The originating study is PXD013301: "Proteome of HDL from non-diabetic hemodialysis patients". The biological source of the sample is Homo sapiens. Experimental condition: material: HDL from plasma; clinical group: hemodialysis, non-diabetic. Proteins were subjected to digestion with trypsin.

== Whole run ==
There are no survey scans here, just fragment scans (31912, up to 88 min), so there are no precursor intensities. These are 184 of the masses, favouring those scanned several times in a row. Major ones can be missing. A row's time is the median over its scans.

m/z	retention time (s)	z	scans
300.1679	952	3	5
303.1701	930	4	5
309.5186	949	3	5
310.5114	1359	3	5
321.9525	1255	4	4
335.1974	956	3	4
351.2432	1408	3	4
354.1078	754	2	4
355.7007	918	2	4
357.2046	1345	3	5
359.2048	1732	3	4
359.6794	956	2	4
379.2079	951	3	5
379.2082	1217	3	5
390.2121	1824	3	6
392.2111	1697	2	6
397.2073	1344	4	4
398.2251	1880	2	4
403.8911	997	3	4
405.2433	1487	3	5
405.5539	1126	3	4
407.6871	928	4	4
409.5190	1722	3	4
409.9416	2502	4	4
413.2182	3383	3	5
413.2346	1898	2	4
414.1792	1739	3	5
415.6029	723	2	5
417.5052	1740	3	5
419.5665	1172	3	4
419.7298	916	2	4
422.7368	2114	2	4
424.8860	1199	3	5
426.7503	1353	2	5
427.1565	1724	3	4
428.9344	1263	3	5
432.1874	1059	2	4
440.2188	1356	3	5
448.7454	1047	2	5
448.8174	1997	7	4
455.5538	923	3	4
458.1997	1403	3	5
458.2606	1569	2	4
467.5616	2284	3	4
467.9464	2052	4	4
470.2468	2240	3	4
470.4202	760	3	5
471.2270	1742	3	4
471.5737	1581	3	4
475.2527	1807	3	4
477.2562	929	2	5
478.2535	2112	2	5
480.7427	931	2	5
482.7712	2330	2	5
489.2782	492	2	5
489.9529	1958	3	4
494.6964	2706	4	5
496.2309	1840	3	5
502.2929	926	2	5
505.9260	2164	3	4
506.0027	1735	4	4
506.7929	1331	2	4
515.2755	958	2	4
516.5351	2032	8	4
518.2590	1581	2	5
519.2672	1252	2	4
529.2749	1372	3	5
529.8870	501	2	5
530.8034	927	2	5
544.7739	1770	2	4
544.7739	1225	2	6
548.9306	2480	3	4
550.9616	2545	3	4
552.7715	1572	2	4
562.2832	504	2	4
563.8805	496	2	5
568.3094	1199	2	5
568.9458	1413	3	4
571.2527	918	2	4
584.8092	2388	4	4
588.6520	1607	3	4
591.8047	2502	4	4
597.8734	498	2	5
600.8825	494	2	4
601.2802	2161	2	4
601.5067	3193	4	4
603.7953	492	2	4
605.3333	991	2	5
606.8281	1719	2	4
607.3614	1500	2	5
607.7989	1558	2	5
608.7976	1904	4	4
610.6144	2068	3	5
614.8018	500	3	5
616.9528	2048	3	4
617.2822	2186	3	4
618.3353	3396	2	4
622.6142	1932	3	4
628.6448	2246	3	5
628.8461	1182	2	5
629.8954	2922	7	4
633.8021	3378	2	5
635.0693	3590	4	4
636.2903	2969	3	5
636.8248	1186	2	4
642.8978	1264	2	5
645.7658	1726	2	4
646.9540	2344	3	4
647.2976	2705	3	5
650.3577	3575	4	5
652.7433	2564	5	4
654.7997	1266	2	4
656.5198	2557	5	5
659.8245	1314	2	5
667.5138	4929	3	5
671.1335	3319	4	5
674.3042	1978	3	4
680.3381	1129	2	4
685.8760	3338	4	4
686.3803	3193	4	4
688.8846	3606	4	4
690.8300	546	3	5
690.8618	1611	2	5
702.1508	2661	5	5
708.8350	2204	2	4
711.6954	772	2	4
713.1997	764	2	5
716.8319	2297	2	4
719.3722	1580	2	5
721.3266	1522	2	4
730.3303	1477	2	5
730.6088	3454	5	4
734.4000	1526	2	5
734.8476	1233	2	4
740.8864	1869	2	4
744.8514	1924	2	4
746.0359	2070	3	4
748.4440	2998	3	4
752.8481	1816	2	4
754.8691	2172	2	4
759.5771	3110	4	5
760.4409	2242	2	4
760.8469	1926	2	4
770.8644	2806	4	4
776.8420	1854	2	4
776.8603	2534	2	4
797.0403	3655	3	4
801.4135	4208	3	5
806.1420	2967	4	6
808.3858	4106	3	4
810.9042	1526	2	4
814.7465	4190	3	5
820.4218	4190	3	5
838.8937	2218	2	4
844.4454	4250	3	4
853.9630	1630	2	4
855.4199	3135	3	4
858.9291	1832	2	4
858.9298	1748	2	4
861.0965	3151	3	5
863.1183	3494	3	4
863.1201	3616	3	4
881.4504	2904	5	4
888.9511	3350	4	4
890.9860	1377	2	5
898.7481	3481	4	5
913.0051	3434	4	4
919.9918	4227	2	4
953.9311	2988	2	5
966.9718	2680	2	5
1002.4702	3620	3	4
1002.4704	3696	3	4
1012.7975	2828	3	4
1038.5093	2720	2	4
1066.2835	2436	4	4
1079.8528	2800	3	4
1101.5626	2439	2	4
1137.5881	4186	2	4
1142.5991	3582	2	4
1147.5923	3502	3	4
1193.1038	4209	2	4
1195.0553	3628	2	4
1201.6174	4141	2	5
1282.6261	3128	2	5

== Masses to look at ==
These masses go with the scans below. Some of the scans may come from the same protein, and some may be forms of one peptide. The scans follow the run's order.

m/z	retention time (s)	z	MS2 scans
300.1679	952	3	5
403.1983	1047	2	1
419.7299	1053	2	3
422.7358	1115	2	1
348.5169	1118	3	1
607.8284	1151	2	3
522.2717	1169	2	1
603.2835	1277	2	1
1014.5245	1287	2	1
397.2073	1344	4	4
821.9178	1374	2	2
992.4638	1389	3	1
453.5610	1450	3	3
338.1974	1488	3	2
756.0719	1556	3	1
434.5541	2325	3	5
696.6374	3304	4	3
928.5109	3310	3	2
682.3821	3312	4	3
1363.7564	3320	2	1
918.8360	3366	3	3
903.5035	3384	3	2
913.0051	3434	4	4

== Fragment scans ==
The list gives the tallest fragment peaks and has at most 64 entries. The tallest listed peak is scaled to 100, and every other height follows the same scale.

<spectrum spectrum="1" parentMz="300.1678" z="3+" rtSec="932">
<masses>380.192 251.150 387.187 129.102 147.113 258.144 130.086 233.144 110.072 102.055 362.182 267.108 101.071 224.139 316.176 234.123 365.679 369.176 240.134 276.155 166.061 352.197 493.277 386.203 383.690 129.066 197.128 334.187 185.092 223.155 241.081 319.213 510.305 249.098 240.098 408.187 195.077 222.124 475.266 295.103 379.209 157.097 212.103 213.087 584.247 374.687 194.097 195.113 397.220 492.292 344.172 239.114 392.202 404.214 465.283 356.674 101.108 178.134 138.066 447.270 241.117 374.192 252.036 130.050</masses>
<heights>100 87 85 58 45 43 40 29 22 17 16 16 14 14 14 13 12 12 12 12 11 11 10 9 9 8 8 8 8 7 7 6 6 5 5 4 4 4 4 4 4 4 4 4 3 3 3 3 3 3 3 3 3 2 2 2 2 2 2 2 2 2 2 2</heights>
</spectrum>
Best candidate: LHELQEK selected as M+2, 0.99
Source protein: Apolipoprotein A-I (APOA1, P02647)
Marked peaks: y1 (147.113), y2 (276.155), y3 (404.214), y6^2 (392.202), b2 (251.150), b3 (380.192), b4 (493.277), y1-H2O (129.102), y1-NH3 (130.086), y2-H2O (258.144), y3-H2O (386.203), y3-NH3 (387.187), y3-NH3^2 (194.097), y6-NH3^2 (383.690), b3-H2O (362.182), b4-H2O (475.266), a2 (223.155), a3 (352.197), a4 (465.283), int(HE-CO) (239.114), int(HE-H2O) (249.098), int(HE) (267.108), immonium Q (101.071), immonium K (101.108), immonium E (102.055), immonium H (110.072)

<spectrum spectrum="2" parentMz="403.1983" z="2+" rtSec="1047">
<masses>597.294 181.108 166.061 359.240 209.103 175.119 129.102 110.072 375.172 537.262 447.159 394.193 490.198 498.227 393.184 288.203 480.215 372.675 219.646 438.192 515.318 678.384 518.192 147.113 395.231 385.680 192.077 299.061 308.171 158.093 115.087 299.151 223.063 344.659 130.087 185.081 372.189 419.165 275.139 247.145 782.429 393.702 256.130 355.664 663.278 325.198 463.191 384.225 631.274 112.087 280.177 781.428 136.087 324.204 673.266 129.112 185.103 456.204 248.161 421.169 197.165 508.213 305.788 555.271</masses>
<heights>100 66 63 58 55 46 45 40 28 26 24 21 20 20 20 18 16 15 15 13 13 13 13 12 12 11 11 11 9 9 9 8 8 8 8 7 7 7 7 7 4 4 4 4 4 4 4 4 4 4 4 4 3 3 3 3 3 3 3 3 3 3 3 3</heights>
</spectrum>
Best candidate: AHVDALR with an aluminium ion in place of three protons (+23.958 Da) (unlocalised), 0.90
Source protein: Apolipoprotein A-I (APOA1, P02647)
Marked peaks: y1 (175.119), y2 (288.203), y3 (359.240), y4 (498.227), y5 (597.294), y5^2 (299.151), b2 (209.103), b3 (308.171), b4 (447.159), b5 (518.192), b6 (631.274), y1-NH3 (158.093), y4-H2O (480.215), a2 (181.108), a3 (280.177), a5 (490.198), p-H2O^2 (394.193), immonium H (110.072), immonium R-NH3 (112.087), immonium R (129.112)

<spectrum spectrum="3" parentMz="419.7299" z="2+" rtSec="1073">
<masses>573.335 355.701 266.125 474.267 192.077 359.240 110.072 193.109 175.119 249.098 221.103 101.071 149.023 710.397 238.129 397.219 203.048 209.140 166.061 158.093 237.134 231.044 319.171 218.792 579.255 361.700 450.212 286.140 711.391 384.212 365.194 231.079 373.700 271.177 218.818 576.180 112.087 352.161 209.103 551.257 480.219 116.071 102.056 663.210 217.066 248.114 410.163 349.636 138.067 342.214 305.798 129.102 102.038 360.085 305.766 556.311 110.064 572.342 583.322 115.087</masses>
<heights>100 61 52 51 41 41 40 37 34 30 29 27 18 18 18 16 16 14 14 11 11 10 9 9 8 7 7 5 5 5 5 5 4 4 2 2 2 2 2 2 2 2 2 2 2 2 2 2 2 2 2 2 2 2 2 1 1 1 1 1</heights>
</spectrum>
Against scan 2, this peptide measures about 33.06 Da heavier. Shared peaks include scan 2's y1 and y3. Shifted by that mass: that scan's b4 to 480.219, b5 to 551.257.
Best candidate: [+57.0215]-AHVDALR, 0.75 or AH[+57.0215]VDALR, 0.10
Source protein: Apolipoprotein A-I (APOA1, P02647)
Marked peaks (top candidate): y1 (175.119), y3 (359.240), y4 (474.267), y5 (573.335), y6 (710.397), y6^2 (355.701), b2 (266.125), b3 (365.194), b4 (480.219), b5 (551.257), y1-NH3 (158.093), y2-NH3 (271.177), y3-NH3 (342.214), y5-NH3 (556.311), b2-H2O (248.114), a1 (101.071), a2 (238.129), int(HV-CO) (209.140), int(HV) (237.134), int(VDA) (286.140), int(HVD) (352.161), immonium H (110.072), immonium R-NH3 (112.087)

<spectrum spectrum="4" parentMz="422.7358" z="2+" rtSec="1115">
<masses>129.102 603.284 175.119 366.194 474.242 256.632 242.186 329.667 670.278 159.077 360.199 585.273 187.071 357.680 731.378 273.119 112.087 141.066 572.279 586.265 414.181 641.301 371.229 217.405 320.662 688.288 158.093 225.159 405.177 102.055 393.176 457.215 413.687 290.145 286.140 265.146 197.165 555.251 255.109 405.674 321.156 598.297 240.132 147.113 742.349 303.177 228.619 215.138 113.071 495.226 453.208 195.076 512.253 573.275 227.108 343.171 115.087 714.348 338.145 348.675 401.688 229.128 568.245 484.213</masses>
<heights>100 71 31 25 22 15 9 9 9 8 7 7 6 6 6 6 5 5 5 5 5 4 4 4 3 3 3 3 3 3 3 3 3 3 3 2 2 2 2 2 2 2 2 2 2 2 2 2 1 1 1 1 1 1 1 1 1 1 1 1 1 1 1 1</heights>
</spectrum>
Best candidate: LKENGGAR, 0.99
Source protein: Apolipoprotein A-I (APOA1, P02647)
Marked peaks: y1 (175.119), y3 (303.177), y4 (360.199), y5 (474.242), y6 (603.284), y7 (731.378), y7^2 (366.194), b2 (242.186), b3 (371.229), y1-NH3 (158.093), y2-NH3 (229.128), y4-NH3 (343.171), y5-NH3 (457.215), y6-H2O (585.273), y7-NH3 (714.348), y7-NH3^2 (357.680), b2-NH3 (225.159), immonium E (102.055), immonium R-NH3 (112.087)

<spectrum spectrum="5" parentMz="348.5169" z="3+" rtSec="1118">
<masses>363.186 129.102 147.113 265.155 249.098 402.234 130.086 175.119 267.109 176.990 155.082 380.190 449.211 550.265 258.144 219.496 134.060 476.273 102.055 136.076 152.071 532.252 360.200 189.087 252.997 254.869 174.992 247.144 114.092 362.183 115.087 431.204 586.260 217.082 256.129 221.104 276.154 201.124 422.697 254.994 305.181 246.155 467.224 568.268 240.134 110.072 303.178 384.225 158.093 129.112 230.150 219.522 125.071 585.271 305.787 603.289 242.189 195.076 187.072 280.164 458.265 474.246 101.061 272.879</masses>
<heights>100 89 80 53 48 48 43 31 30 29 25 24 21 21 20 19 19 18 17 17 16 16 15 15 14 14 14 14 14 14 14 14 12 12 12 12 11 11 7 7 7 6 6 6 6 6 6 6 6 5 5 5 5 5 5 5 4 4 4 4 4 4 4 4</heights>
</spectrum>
Best candidate: EHLSTLSEK, 0.99
Source protein: Apolipoprotein A-I (APOA1, P02647)
Marked peaks: y1 (147.113), y2 (276.154), y3 (363.186), y4 (476.273), b2 (267.109), b2^2 (134.060), b3 (380.190), b4 (467.224), b5 (568.268), b8^2 (449.211), y1-H2O (129.102), y1-NH3 (130.086), y2-H2O (258.144), y4-H2O (458.265), b2-H2O (249.098), b3-H2O (362.183), b5-H2O (550.265), a1 (102.055), int(ST) (189.087), int(LS) (201.124), int(SE) (217.082), immonium H (110.072)

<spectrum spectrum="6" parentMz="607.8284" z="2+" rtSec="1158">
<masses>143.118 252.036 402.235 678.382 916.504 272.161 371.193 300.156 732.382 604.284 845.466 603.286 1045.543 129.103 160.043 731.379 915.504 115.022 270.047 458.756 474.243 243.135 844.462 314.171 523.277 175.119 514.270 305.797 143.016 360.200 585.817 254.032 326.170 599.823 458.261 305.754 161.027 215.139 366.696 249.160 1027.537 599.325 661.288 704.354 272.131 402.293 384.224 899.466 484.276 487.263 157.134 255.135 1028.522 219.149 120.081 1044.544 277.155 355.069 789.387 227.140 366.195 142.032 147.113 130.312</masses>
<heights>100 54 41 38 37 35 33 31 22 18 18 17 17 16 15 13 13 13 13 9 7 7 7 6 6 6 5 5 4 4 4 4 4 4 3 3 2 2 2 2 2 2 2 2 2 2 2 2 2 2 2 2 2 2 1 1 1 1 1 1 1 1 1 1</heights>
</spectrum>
Against scan 4, this peptide measures about 370.19 Da heavier. Recurring here: that scan's y1, y4, y5, y6, y7 and y7^2.
Best candidate: [+57.0215]-LEALKENGGAR, 0.80 or LE[+57.0215]ALKENGGAR, 0.10
Source protein: Apolipoprotein A-I (APOA1, P02647)
Marked peaks (top candidate): y1 (175.119), y4 (360.200), y5 (474.243), y6 (603.286), y7 (731.379), y7^2 (366.195), y8 (844.462), y9 (915.504), y10 (1044.544), b2 (300.156), b3 (371.193), b4 (484.276), a1 (143.118), a2 (272.161), int(EAL) (314.171)

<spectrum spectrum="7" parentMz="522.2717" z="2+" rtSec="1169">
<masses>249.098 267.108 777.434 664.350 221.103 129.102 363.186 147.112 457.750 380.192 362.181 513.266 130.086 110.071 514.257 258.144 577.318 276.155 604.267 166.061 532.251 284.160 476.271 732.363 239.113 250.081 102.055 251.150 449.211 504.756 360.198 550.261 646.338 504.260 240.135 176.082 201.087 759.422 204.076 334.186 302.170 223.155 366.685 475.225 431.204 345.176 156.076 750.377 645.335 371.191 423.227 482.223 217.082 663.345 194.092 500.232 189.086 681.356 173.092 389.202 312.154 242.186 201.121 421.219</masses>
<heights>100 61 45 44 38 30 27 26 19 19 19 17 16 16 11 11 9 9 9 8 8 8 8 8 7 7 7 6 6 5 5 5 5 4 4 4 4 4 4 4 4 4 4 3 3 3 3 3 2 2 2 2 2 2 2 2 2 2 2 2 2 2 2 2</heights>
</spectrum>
The same neutral mass as scan 5, at another charge. Shared peaks include that scan's b2, b3, y1, y2, y3 and y4.
Best candidate: EHLSTLSEK, 0.99
Source protein: Apolipoprotein A-I (APOA1, P02647)
Marked peaks: y1 (147.112), y2 (276.155), y3 (363.186), y4 (476.271), y5 (577.318), y6 (664.350), y7 (777.434), y8^2 (457.750), b2 (267.108), b3 (380.192), b6 (681.356), y1-H2O (129.102), y1-NH3 (130.086), y2-H2O (258.144), y3-H2O (345.176), y6-H2O (646.338), y7-H2O (759.422), b2-H2O (249.098), b3-H2O (362.181), b5-H2O (550.261), b6-H2O (663.345), b7-H2O (750.377), a1 (102.055), a2 (239.113), p-H2O^2 (513.266), int(ST) (189.086), int(LS) (201.121), int(SE) (217.082), int(HL-CO) (223.155), int(HL) (251.150), int(LST-H2O) (284.160), int(LST) (302.170), int(STLS) (389.202), immonium H (110.071)

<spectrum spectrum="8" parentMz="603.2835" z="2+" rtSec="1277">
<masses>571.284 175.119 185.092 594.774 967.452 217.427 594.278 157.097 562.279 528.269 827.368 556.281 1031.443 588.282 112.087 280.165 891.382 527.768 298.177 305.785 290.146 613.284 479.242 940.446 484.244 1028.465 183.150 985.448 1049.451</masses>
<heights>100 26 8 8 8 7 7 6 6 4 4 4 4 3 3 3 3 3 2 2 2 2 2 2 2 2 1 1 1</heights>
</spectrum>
Best candidate: SPLGEEM[+15.9949]RDR, 0.99
Source protein: Apolipoprotein A-I (APOA1, P02647)
Marked peaks: y1 (175.119), y2 (290.146), b2 (185.092), b3 (298.177), b5 (484.244), b6 (613.284), b9 (1031.443), b3-H2O (280.165), b9-CH4SO (967.452), a2 (157.097), p-CH4SO^2 (571.284), p-H2O^2 (594.278), p-NH3^2 (594.774), immonium R-NH3 (112.087)

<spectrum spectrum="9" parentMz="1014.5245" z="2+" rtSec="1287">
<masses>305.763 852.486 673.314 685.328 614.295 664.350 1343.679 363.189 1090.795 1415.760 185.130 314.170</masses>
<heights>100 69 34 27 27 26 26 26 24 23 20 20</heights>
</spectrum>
Best candidate: LAEYHAKATEHLSTLSEK, 0.90
Source protein: Apolipoprotein A-I (APOA1, P02647)
Marked peaks: y3 (363.189), y6 (664.350), b2 (185.130), b3 (314.170), b5 (614.295), b6 (685.328)

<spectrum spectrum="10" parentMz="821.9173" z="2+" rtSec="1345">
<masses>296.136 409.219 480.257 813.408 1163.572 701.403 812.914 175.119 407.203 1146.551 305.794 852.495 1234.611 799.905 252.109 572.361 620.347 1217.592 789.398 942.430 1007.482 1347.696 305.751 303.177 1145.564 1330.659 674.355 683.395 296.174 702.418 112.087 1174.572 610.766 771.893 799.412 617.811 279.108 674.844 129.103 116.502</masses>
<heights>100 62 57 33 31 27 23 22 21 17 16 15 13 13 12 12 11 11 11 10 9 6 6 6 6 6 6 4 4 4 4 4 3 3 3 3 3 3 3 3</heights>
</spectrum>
Best candidate: [+57.0215]-THLAPYSDELRQR, 0.55 or TH[+57.0215]LAPYSDELRQR, 0.20
Source protein: Apolipoprotein A-I (APOA1, P02647), if the peptide is right
Marked peaks (top candidate): y1 (175.119), y2 (303.177), y4 (572.361), y5 (701.403), y9 (1163.572), y10 (1234.611), y10^2 (617.811), y11 (1347.696), y11^2 (674.355), b2 (296.136), b3 (409.219), b4 (480.257), b8 (942.430), y5-H2O (683.395), y6-NH3 (799.412), y9-H2O (1145.564), y9-NH3 (1146.551), y10-NH3 (1217.592), y11-NH3 (1330.659), p-H2O^2 (812.914), p-NH3^2 (813.408), immonium R-NH3 (112.087)

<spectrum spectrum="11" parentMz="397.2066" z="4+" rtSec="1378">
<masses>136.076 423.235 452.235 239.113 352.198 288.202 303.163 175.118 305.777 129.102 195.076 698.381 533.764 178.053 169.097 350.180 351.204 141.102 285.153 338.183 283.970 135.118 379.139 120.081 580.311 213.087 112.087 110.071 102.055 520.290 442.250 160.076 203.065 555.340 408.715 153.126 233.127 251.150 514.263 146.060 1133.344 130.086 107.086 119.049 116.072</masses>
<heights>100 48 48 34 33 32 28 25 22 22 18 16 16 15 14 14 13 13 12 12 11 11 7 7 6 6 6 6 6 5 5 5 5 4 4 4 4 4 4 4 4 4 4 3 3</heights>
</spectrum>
Best candidate: THLAPYSDELRQR, 0.99
Source protein: Apolipoprotein A-I (APOA1, P02647)
Marked peaks: y1 (175.118), y5^2 (351.204), y6^2 (408.715), y7^2 (452.235), y8^2 (533.764), b2 (239.113), b3 (352.198), b4 (423.235), b5 (520.290), y3-NH3 (442.250), y4-NH3 (555.340), int(AP-CO) (141.102), int(AP) (169.097), int(SD) (203.065), int(HL) (251.150), int(DELR) (514.263), immonium E (102.055), immonium H (110.071), immonium R-NH3 (112.087), immonium Y (136.076)

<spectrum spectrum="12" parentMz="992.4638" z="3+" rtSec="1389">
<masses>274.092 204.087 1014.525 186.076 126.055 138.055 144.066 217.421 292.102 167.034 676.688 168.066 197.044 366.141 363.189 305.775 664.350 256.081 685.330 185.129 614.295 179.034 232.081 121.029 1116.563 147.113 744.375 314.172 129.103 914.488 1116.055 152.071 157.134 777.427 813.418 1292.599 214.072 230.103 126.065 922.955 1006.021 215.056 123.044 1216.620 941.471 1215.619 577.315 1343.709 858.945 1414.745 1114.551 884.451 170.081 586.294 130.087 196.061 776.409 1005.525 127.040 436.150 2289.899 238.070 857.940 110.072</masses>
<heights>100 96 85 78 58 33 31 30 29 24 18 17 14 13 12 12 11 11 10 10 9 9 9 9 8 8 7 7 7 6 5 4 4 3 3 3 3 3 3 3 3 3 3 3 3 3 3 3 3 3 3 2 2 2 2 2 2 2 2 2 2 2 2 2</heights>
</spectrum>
Best candidate: LAEYHAKATEHLSTLSEK with O-linked sugar of composition HexNAc1Hex1NeuAc2 (+947.323 Da); the site is not settled, 0.90
Source protein: Apolipoprotein A-I (APOA1, P02647)
Marked peaks: y1 (147.113), y3 (363.189), y5 (577.315), y6 (664.350), y7 (777.427), y8 (914.488), y11 (1215.619), y12 (1343.709), y13 (1414.745), y14^2 (776.409), y15^2 (857.940), b2 (185.129), b3 (314.172), b5 (614.295), b6 (685.330), b7 (813.418), b8 (884.451), b10 (1114.551), b17^2 (941.471), y1-H2O (129.103), y1-NH3 (130.087), a2 (157.134), a5 (586.294), HexNAc fragment oxonium (138.055), HexNAc fragment oxonium (144.066), HexNAc-2H2O oxonium (168.066), HexNAc-H2O oxonium (186.076), HexNAc oxonium (204.087), NeuAc-H2O oxonium (274.092), NeuAc oxonium (292.102), HexHexNAc oxonium (366.141), Y0^3 (676.688), Y1^3 (744.375), Y0^2 (1014.525), Y1^2 (1116.055), immonium H (110.072), Y1^2+i (1116.563), y11+i (1216.620)

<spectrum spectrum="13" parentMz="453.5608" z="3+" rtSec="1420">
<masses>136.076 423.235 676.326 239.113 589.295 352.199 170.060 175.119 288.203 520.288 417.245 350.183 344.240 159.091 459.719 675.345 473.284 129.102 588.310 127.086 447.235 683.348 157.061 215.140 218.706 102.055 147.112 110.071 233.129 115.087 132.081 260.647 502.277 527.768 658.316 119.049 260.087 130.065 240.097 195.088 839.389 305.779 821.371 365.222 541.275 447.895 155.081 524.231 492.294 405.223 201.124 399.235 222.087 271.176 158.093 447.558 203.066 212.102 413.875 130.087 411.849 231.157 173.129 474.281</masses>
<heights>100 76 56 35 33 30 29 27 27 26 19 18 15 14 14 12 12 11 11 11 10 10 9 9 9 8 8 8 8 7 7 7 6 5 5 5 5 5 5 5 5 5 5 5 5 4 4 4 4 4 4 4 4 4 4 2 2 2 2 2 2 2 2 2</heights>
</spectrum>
Compared with scan 11, this peptide measures about 227.14 Da lighter. Recurring here: that scan's b2, b3, b4, b5 and y1.
Best candidate: THLAPYSD[+57.0215]ELR, 0.75
Source protein: Apolipoprotein A-I (APOA1, P02647), if the peptide is right
Marked peaks: y1 (175.119), y2 (288.203), y3 (417.245), y4 (589.295), y5 (676.326), y6 (839.389), b2 (239.113), b3 (352.199), b4 (423.235), b5 (520.288), b5^2 (260.647), b6 (683.348), y1-NH3 (158.093), y2-NH3 (271.176), y3-H2O (399.235), y5-H2O (658.316), y6-H2O (821.371), y7-H2O^2 (459.719), b4-H2O (405.223), b5-H2O (502.277), a5 (492.294), p-H2O^3 (447.558), int(SD[+57.0215]) (260.087), immonium E (102.055), immonium H (110.071), immonium Y (136.076)

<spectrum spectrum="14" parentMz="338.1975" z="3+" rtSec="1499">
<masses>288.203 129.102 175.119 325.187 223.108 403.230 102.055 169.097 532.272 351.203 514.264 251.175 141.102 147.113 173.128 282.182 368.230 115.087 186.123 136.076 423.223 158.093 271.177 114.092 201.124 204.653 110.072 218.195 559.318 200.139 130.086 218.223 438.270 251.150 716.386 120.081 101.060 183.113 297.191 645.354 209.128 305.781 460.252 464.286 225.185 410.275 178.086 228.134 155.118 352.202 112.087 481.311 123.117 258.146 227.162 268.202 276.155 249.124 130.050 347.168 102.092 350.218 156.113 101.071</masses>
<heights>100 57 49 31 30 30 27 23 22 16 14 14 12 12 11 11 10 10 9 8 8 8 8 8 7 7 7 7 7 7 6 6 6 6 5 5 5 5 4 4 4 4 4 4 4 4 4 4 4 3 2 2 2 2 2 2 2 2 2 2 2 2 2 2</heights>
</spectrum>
Best candidate: AKPALEDLR, 0.98
Source protein: Apolipoprotein A-I (APOA1, P02647)
Marked peaks: y1 (175.119), y2 (288.203), y3 (403.230), y4 (532.272), y5 (645.354), y6 (716.386), b2 (200.139), b3 (297.191), b4 (368.230), b5 (481.311), y1-NH3 (158.093), y2-NH3 (271.177), y4-H2O (514.264), b2-NH3 (183.113), b4-H2O (350.218), b4-NH3 (351.203), b5-NH3 (464.286), int(PA-CO) (141.102), int(PA) (169.097), int(PAL) (282.182), int(KPAL) (410.275), immonium E (102.055), immonium R-NH3 (112.087)

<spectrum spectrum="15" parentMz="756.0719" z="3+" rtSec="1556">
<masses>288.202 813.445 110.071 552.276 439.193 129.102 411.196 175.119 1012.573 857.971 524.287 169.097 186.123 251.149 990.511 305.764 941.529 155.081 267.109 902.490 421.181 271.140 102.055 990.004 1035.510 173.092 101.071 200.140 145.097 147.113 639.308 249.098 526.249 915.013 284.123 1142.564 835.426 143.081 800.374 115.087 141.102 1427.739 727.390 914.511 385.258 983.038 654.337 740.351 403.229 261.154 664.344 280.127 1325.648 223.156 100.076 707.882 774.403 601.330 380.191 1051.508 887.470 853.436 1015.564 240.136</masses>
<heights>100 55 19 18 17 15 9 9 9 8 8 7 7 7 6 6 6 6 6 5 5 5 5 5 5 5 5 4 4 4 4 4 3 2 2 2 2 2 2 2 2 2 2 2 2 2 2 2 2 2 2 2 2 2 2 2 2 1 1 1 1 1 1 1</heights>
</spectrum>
Relative to scan 14, the neutral mass is about 1253.62 Da heavier. The peaks in common include scan 14's y1, y2 and y3.
Best candidate: ATEHLSTLSEK[+57.0215]AKPALEDLR, 0.60 or ATEHLSTLSE[+57.0215]KAKPALEDLR, 0.15
Source protein: Apolipoprotein A-I (APOA1, P02647), if the peptide is right
Marked peaks (top candidate): y1 (175.119), y2 (288.202), y3 (403.229), y7 (813.445), y8 (941.529), y9 (1012.573), y15^2 (857.971), y16^2 (914.511), y17^2 (983.038), b2 (173.092), b4 (439.193), b5 (552.276), b6 (639.308), b7 (740.351), b8 (853.436), b13^2 (727.390), b18^2 (990.004), b2-H2O (155.081), b3-H2O (284.123), b4-H2O (421.181), b8-H2O (835.426), b10-H2O (1051.508), b10-H2O^2 (526.249), b12-H2O^2 (654.337), a2 (145.097), a4 (411.196), int(PA-CO) (141.102), int(PA) (169.097), int(AK) (200.140), int(HL-CO) (223.156), int(EH-H2O) (249.098), int(HL) (251.149), int(EH) (267.109), int(EHL) (380.191), int(K[+57.0215]AK) (385.258), immonium E (102.055), immonium H (110.071), y16^2+i (915.013), b18^2+i (990.511)

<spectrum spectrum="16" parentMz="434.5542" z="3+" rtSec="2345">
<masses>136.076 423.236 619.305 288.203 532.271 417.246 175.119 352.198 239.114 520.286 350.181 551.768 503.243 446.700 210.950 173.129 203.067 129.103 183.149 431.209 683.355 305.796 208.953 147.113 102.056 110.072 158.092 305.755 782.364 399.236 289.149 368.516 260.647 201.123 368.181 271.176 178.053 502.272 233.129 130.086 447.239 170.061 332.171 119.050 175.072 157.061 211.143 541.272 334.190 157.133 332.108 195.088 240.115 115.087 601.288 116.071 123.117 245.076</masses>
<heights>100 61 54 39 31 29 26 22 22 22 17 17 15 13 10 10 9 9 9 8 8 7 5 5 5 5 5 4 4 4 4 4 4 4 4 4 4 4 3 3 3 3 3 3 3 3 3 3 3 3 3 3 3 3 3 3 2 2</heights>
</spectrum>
Relative to scan 11, this peptide measures about 284.16 Da lighter. Shared peaks include scan 11's b2, b3, b4, b5 and y1.
Best candidate: THLAPYSDELR, 0.99
Source protein: Apolipoprotein A-I (APOA1, P02647)
Marked peaks: y1 (175.119), y2 (288.203), y3 (417.246), y4 (532.271), y5 (619.305), y6 (782.364), b2 (239.114), b3 (352.198), b4 (423.236), b5 (520.286), b5^2 (260.647), b6 (683.355), y1-NH3 (158.092), y2-NH3 (271.176), y3-H2O (399.236), y5-H2O (601.288), y7-H2O^2 (431.209), b3-H2O (334.190), b5-H2O (502.272), int(SD-CO) (175.072), int(SD) (203.067), int(DE) (245.076), int(SDE) (332.108), immonium E (102.056), immonium H (110.072), immonium Y (136.076)

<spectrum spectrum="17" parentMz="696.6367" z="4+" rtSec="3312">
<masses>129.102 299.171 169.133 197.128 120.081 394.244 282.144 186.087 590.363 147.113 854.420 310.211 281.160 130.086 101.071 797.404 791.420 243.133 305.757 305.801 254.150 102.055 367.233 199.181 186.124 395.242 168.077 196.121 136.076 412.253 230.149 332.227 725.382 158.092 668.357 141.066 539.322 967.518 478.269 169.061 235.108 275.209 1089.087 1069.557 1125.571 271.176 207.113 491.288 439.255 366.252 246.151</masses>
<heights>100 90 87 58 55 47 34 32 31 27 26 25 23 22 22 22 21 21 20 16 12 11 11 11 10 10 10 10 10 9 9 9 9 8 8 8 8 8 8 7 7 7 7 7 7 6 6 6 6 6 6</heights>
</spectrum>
Best candidate: QGLLPVLESFKVSFLSALEE[+57.0215]YTKK, 0.15 or QGLLPVLESFKVSFLSALE[+57.0215]EYTKK, 0.10 or QGLLPVLESFK[+57.0215]VSFLSALEEYTKK, 0.05
Source protein: Apolipoprotein A-I (APOA1, P02647), if the peptide is right
Marked peaks (top candidate): y1 (147.113), y2 (275.209), y4 (539.322), y5 (725.382), y6 (854.420), y7 (967.518), y9 (1125.571), y20^3 (791.420), b2 (186.087), b3 (299.171), b4 (412.253), y1-H2O (129.102), y1-NH3 (130.086), b2-H2O (168.077), b2-NH3 (169.061), b3-H2O (281.160), b3-NH3 (282.144), b4-H2O (394.244), b5-H2O (491.288), b6-H2O (590.363), a1 (101.071), a2 (158.092), a3 (271.176), int(PV-CO) (169.133), int(PV) (197.128), int(SF-CO) (207.113), int(TK) (230.149), int(SF) (235.108), int(LE) (243.133), int(LPV) (310.211), int(PVLE) (439.255), immonium E (102.055), immonium F (120.081), immonium Y (136.076)

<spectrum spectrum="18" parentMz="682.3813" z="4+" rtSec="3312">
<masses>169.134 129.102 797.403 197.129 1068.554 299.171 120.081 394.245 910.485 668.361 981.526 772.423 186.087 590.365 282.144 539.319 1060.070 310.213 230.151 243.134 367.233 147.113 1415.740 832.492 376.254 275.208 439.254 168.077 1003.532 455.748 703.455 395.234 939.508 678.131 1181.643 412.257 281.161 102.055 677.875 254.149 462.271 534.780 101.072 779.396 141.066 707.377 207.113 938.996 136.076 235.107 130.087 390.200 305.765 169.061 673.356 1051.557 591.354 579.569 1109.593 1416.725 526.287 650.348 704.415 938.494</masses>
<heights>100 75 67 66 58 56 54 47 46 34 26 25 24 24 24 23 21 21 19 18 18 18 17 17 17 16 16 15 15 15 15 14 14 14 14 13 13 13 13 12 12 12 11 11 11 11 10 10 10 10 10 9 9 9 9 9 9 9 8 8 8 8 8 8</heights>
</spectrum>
Best candidate: QGLLPVLESFKVSFLSALEEYTKK, 0.99
Source protein: Apolipoprotein A-I (APOA1, P02647)
Marked peaks: y1 (147.113), y2 (275.208), y3 (376.254), y4 (539.319), y5 (668.361), y6 (797.403), y7 (910.485), y7^2 (455.748), y8 (981.526), y9 (1068.554), y9^2 (534.780), y10 (1181.643), y12 (1415.740), y17^2 (1003.532), y18^2 (1060.070), y20^3 (772.423), b2 (186.087), b3 (299.171), b4 (412.257), y1-H2O (129.102), y1-NH3 (130.087), y5-H2O (650.348), y6-H2O (779.396), y6-H2O^2 (390.200), y18-NH3^2 (1051.557), b2-H2O (168.077), b2-NH3 (169.061), b3-H2O (281.161), b3-NH3 (282.144), b4-H2O (394.245), b6-H2O (590.365), b6-NH3 (591.354), b7-H2O (703.455), b8-H2O (832.492), a1 (101.072), p-H2O^4 (677.875), p-NH3^4 (678.131), int(PV-CO) (169.134), int(PV) (197.129), int(SF-CO) (207.113), int(TK) (230.151), int(SF) (235.107), int(LE) (243.134), int(LPV) (310.213), int(PVLE) (439.254), int(SFKV) (462.271), int(PVLES) (526.287), int(PVLESF) (673.356), immonium E (102.055), immonium F (120.081), immonium Y (136.076)

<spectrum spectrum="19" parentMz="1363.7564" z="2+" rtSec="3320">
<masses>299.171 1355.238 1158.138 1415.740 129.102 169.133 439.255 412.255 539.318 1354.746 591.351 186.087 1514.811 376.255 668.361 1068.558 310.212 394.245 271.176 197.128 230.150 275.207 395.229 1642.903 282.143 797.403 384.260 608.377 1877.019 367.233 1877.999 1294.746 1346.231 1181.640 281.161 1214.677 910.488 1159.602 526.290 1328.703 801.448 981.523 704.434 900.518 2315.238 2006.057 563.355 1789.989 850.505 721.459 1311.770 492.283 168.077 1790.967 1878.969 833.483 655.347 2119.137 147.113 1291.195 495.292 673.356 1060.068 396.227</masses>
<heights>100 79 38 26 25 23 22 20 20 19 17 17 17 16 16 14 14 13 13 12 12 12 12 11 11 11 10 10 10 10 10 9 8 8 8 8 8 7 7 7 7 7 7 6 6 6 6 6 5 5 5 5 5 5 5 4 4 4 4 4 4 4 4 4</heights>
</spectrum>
Same neutral mass as scan 18, at another charge and at about the same time. Shared peaks include scan 18's y5, y6, y7, y8, y9, y10, y12 and y18^2.
Best candidate: QGLLPVLESFKVSFLSALEEYTKK, 0.99
Source protein: Apolipoprotein A-I (APOA1, P02647)
Marked peaks: y1 (147.113), y2 (275.207), y3 (376.255), y4 (539.318), y5 (668.361), y6 (797.403), y7 (910.488), y8 (981.523), y9 (1068.558), y10 (1181.640), y11 (1328.703), y12 (1415.740), y13 (1514.811), y14 (1642.903), y16 (1877.019), y17 (2006.057), y18 (2119.137), y18^2 (1060.068), y20 (2315.238), y20^2 (1158.138), y21^2 (1214.677), b2 (186.087), b3 (299.171), b4 (412.255), b6 (608.377), b7 (721.459), b8 (850.505), b12 (1311.770), y1-H2O (129.102), b2-H2O (168.077), b3-H2O (281.161), b3-NH3 (282.143), b4-H2O (394.245), b4-NH3 (395.229), b5-NH3 (492.283), b6-NH3 (591.351), b7-NH3 (704.434), b8-NH3 (833.483), b12-NH3 (1294.746), a3 (271.176), a4 (384.260), p-H2O^2 (1354.746), p-NH3^2 (1355.238), int(PV-CO) (169.133), int(PV) (197.128), int(TK) (230.150), int(LPV) (310.212), int(PVLE) (439.255), int(PVLES) (526.290), int(PVLESF) (673.356)

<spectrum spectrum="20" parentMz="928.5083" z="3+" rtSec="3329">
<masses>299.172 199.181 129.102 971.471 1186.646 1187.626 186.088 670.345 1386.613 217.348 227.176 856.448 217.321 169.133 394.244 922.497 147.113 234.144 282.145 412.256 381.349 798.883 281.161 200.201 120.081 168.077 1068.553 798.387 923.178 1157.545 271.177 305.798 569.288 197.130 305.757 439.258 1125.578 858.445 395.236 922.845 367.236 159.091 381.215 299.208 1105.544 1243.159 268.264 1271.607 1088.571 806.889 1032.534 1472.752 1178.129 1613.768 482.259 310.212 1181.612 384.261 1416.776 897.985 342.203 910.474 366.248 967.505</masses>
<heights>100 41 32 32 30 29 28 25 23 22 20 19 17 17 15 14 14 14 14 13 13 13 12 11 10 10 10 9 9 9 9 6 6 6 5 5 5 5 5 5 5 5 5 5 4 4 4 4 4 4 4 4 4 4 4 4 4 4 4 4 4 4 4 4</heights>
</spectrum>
Best candidate: QGLLPVLESFKVSFLSALEEYTK[+57.0215]K, 0.15 or QGLLPVLESFKVSFLSALEE[+57.0215]YTKK, 0.10 or QGLLPVLESFKVSFLSALE[+57.0215]EYTKK, 0.10
Source protein: Apolipoprotein A-I (APOA1, P02647), if the peptide is right
Marked peaks (top candidate): y1 (147.113), y7 (967.505), y9 (1125.578), y12 (1472.752), y18^2 (1088.571), y20^2 (1186.646), y21^2 (1243.159), b2 (186.088), b3 (299.172), b4 (412.256), y1-H2O (129.102), y20-NH3^2 (1178.129), b2-H2O (168.077), b3-H2O (281.161), b3-NH3 (282.145), b4-H2O (394.244), b4-NH3 (395.236), a3 (271.177), a4 (384.261), p-H2O^3 (922.497), p-NH3^3 (922.845), int(LPV) (310.212), int(VLE) (342.203), int(PVLE) (439.258), immonium F (120.081), p-NH3^3+i (923.178)

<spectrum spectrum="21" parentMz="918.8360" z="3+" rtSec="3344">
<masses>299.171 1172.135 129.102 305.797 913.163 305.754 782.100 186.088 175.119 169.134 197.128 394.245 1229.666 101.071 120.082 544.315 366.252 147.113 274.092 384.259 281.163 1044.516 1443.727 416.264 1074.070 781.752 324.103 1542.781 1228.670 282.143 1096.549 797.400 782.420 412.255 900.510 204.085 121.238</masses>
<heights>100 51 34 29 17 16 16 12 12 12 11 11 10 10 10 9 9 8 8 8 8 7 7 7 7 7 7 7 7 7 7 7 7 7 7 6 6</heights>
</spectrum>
Best candidate: QGLLPVLESFKVSFLS[+27.9949]ALEEYTKK, 0.30
Source protein: Apolipoprotein A-I (APOA1, P02647), if the peptide is right
Marked peaks: y1 (147.113), y6 (797.400), y9 (1096.549), y12 (1443.727), y13 (1542.781), y18^2 (1074.070), y20^2 (1172.135), y21^2 (1228.670), b2 (186.088), b3 (299.171), b4 (412.255), y1-H2O (129.102), b3-H2O (281.163), b3-NH3 (282.143), b4-H2O (394.245), a1 (101.071), a4 (384.259), p-NH3^3 (913.163), int(PV-CO) (169.134), int(PV) (197.128), immonium F (120.082)

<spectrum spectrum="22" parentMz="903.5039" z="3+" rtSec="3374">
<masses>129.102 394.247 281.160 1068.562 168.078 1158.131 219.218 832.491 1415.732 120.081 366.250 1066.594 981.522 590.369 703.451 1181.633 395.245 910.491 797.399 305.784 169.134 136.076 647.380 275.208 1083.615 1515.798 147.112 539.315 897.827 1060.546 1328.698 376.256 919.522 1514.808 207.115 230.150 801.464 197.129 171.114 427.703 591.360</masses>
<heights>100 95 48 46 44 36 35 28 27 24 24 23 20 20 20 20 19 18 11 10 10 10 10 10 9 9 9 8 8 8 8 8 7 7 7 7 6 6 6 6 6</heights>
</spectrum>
Best candidate: unknown

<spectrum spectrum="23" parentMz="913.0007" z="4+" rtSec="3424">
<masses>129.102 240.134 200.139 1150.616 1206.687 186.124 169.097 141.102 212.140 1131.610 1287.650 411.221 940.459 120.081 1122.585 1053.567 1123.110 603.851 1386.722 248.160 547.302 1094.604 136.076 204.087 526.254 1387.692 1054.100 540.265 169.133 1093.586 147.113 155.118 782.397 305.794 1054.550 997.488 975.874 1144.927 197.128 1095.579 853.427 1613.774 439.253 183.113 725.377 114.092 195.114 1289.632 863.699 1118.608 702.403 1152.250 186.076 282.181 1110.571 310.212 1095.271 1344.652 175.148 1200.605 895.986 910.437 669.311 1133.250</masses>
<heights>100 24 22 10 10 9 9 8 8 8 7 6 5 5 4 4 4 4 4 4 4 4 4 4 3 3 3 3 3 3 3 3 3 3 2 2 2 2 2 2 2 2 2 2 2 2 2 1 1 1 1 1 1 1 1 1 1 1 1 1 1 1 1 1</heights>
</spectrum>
Best candidate: AKPALEDLRQGLLPVLESFK[+57.0215]VSFLSALEEYTK, 0.35 or AKPALEDLRQGLLPVLE[+57.0215]SFKVSFLSALEEYTK, 0.30
Source protein: Apolipoprotein A-I (APOA1, P02647), if the peptide is right
Marked peaks (top candidate): y1 (147.113), y2 (248.160), y3 (411.221), y4 (540.265), y5 (669.311), y6 (782.397), y7 (853.427), y8 (940.459), y9 (1053.567), y10 (1200.605), y11 (1287.650), y12 (1386.722), y19^2 (1122.585), y28^3 (1094.604), y30^3 (1150.616), b2 (200.139), b7 (725.377), y1-H2O (129.102), b2-NH3 (183.113), int(PAL) (282.181), int(LPV) (310.212), int(PVLE) (439.253), immonium F (120.081), immonium Y (136.076)

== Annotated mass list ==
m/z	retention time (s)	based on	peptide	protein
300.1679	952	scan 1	LHELQEK selected as M+2	APOA1
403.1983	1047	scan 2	AHVDALR with an aluminium ion in place of three protons (+23.958 Da) (unlocalised)	APOA1
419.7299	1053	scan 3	[+57.0215]-AHVDALR (site uncertain)	APOA1
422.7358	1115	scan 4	LKENGGAR	APOA1
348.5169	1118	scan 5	EHLSTLSEK	APOA1
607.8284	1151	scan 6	[+57.0215]-LEALKENGGAR (site uncertain)	APOA1
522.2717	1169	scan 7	EHLSTLSEK	APOA1
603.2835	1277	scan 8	SPLGEEM[+15.9949]RDR	APOA1
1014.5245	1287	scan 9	LAEYHAKATEHLSTLSEK	APOA1
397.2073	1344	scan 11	THLAPYSDELRQR	APOA1
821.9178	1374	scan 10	[+57.0215]-THLAPYSDELRQR (uncertain)	APOA1, if the peptide is right
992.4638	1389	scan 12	LAEYHAKATEHLSTLSEK + O-linked sugar of composition HexNAc1Hex1NeuAc2 (+947.323 Da) (site open)	APOA1
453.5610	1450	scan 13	THLAPYSD[+57.0215]ELR (uncertain)	APOA1, if the peptide is right
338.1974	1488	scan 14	AKPALEDLR	APOA1
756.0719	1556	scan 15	ATEHLSTLSEK[+57.0215]AKPALEDLR (uncertain)	APOA1, if the peptide is right
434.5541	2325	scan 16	THLAPYSDELR	APOA1
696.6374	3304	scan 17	QGLLPVLESFKVSFLSALEE[+57.0215]YTKK (only a guess)	APOA1, if the peptide is right
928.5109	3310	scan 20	QGLLPVLESFKVSFLSALEEYTK[+57.0215]K (only a guess)	APOA1, if the peptide is right
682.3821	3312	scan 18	QGLLPVLESFKVSFLSALEEYTKK	APOA1
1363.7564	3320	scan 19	QGLLPVLESFKVSFLSALEEYTKK	APOA1
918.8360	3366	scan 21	QGLLPVLESFKVSFLS[+27.9949]ALEEYTKK (only a guess)	APOA1, if the peptide is right
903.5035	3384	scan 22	unknown	-
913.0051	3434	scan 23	AKPALEDLRQGLLPVLESFK[+57.0215]VSFLSALEEYTK (only a guess)	APOA1, if the peptide is right

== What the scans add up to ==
- Scans 1, 2, 3, 4, 5, 6, 7, 8, 9, 11, 12, 14, 16, 18 and 19: 11 peptides of Apolipoprotein A-I (APOA1, P02647). These scans cover residues 158-164, 166-175, 178-197 and 202-263 of its 267 residues. Scans 10, 13, 15, 17, 20, 21 and 23 may belong here too.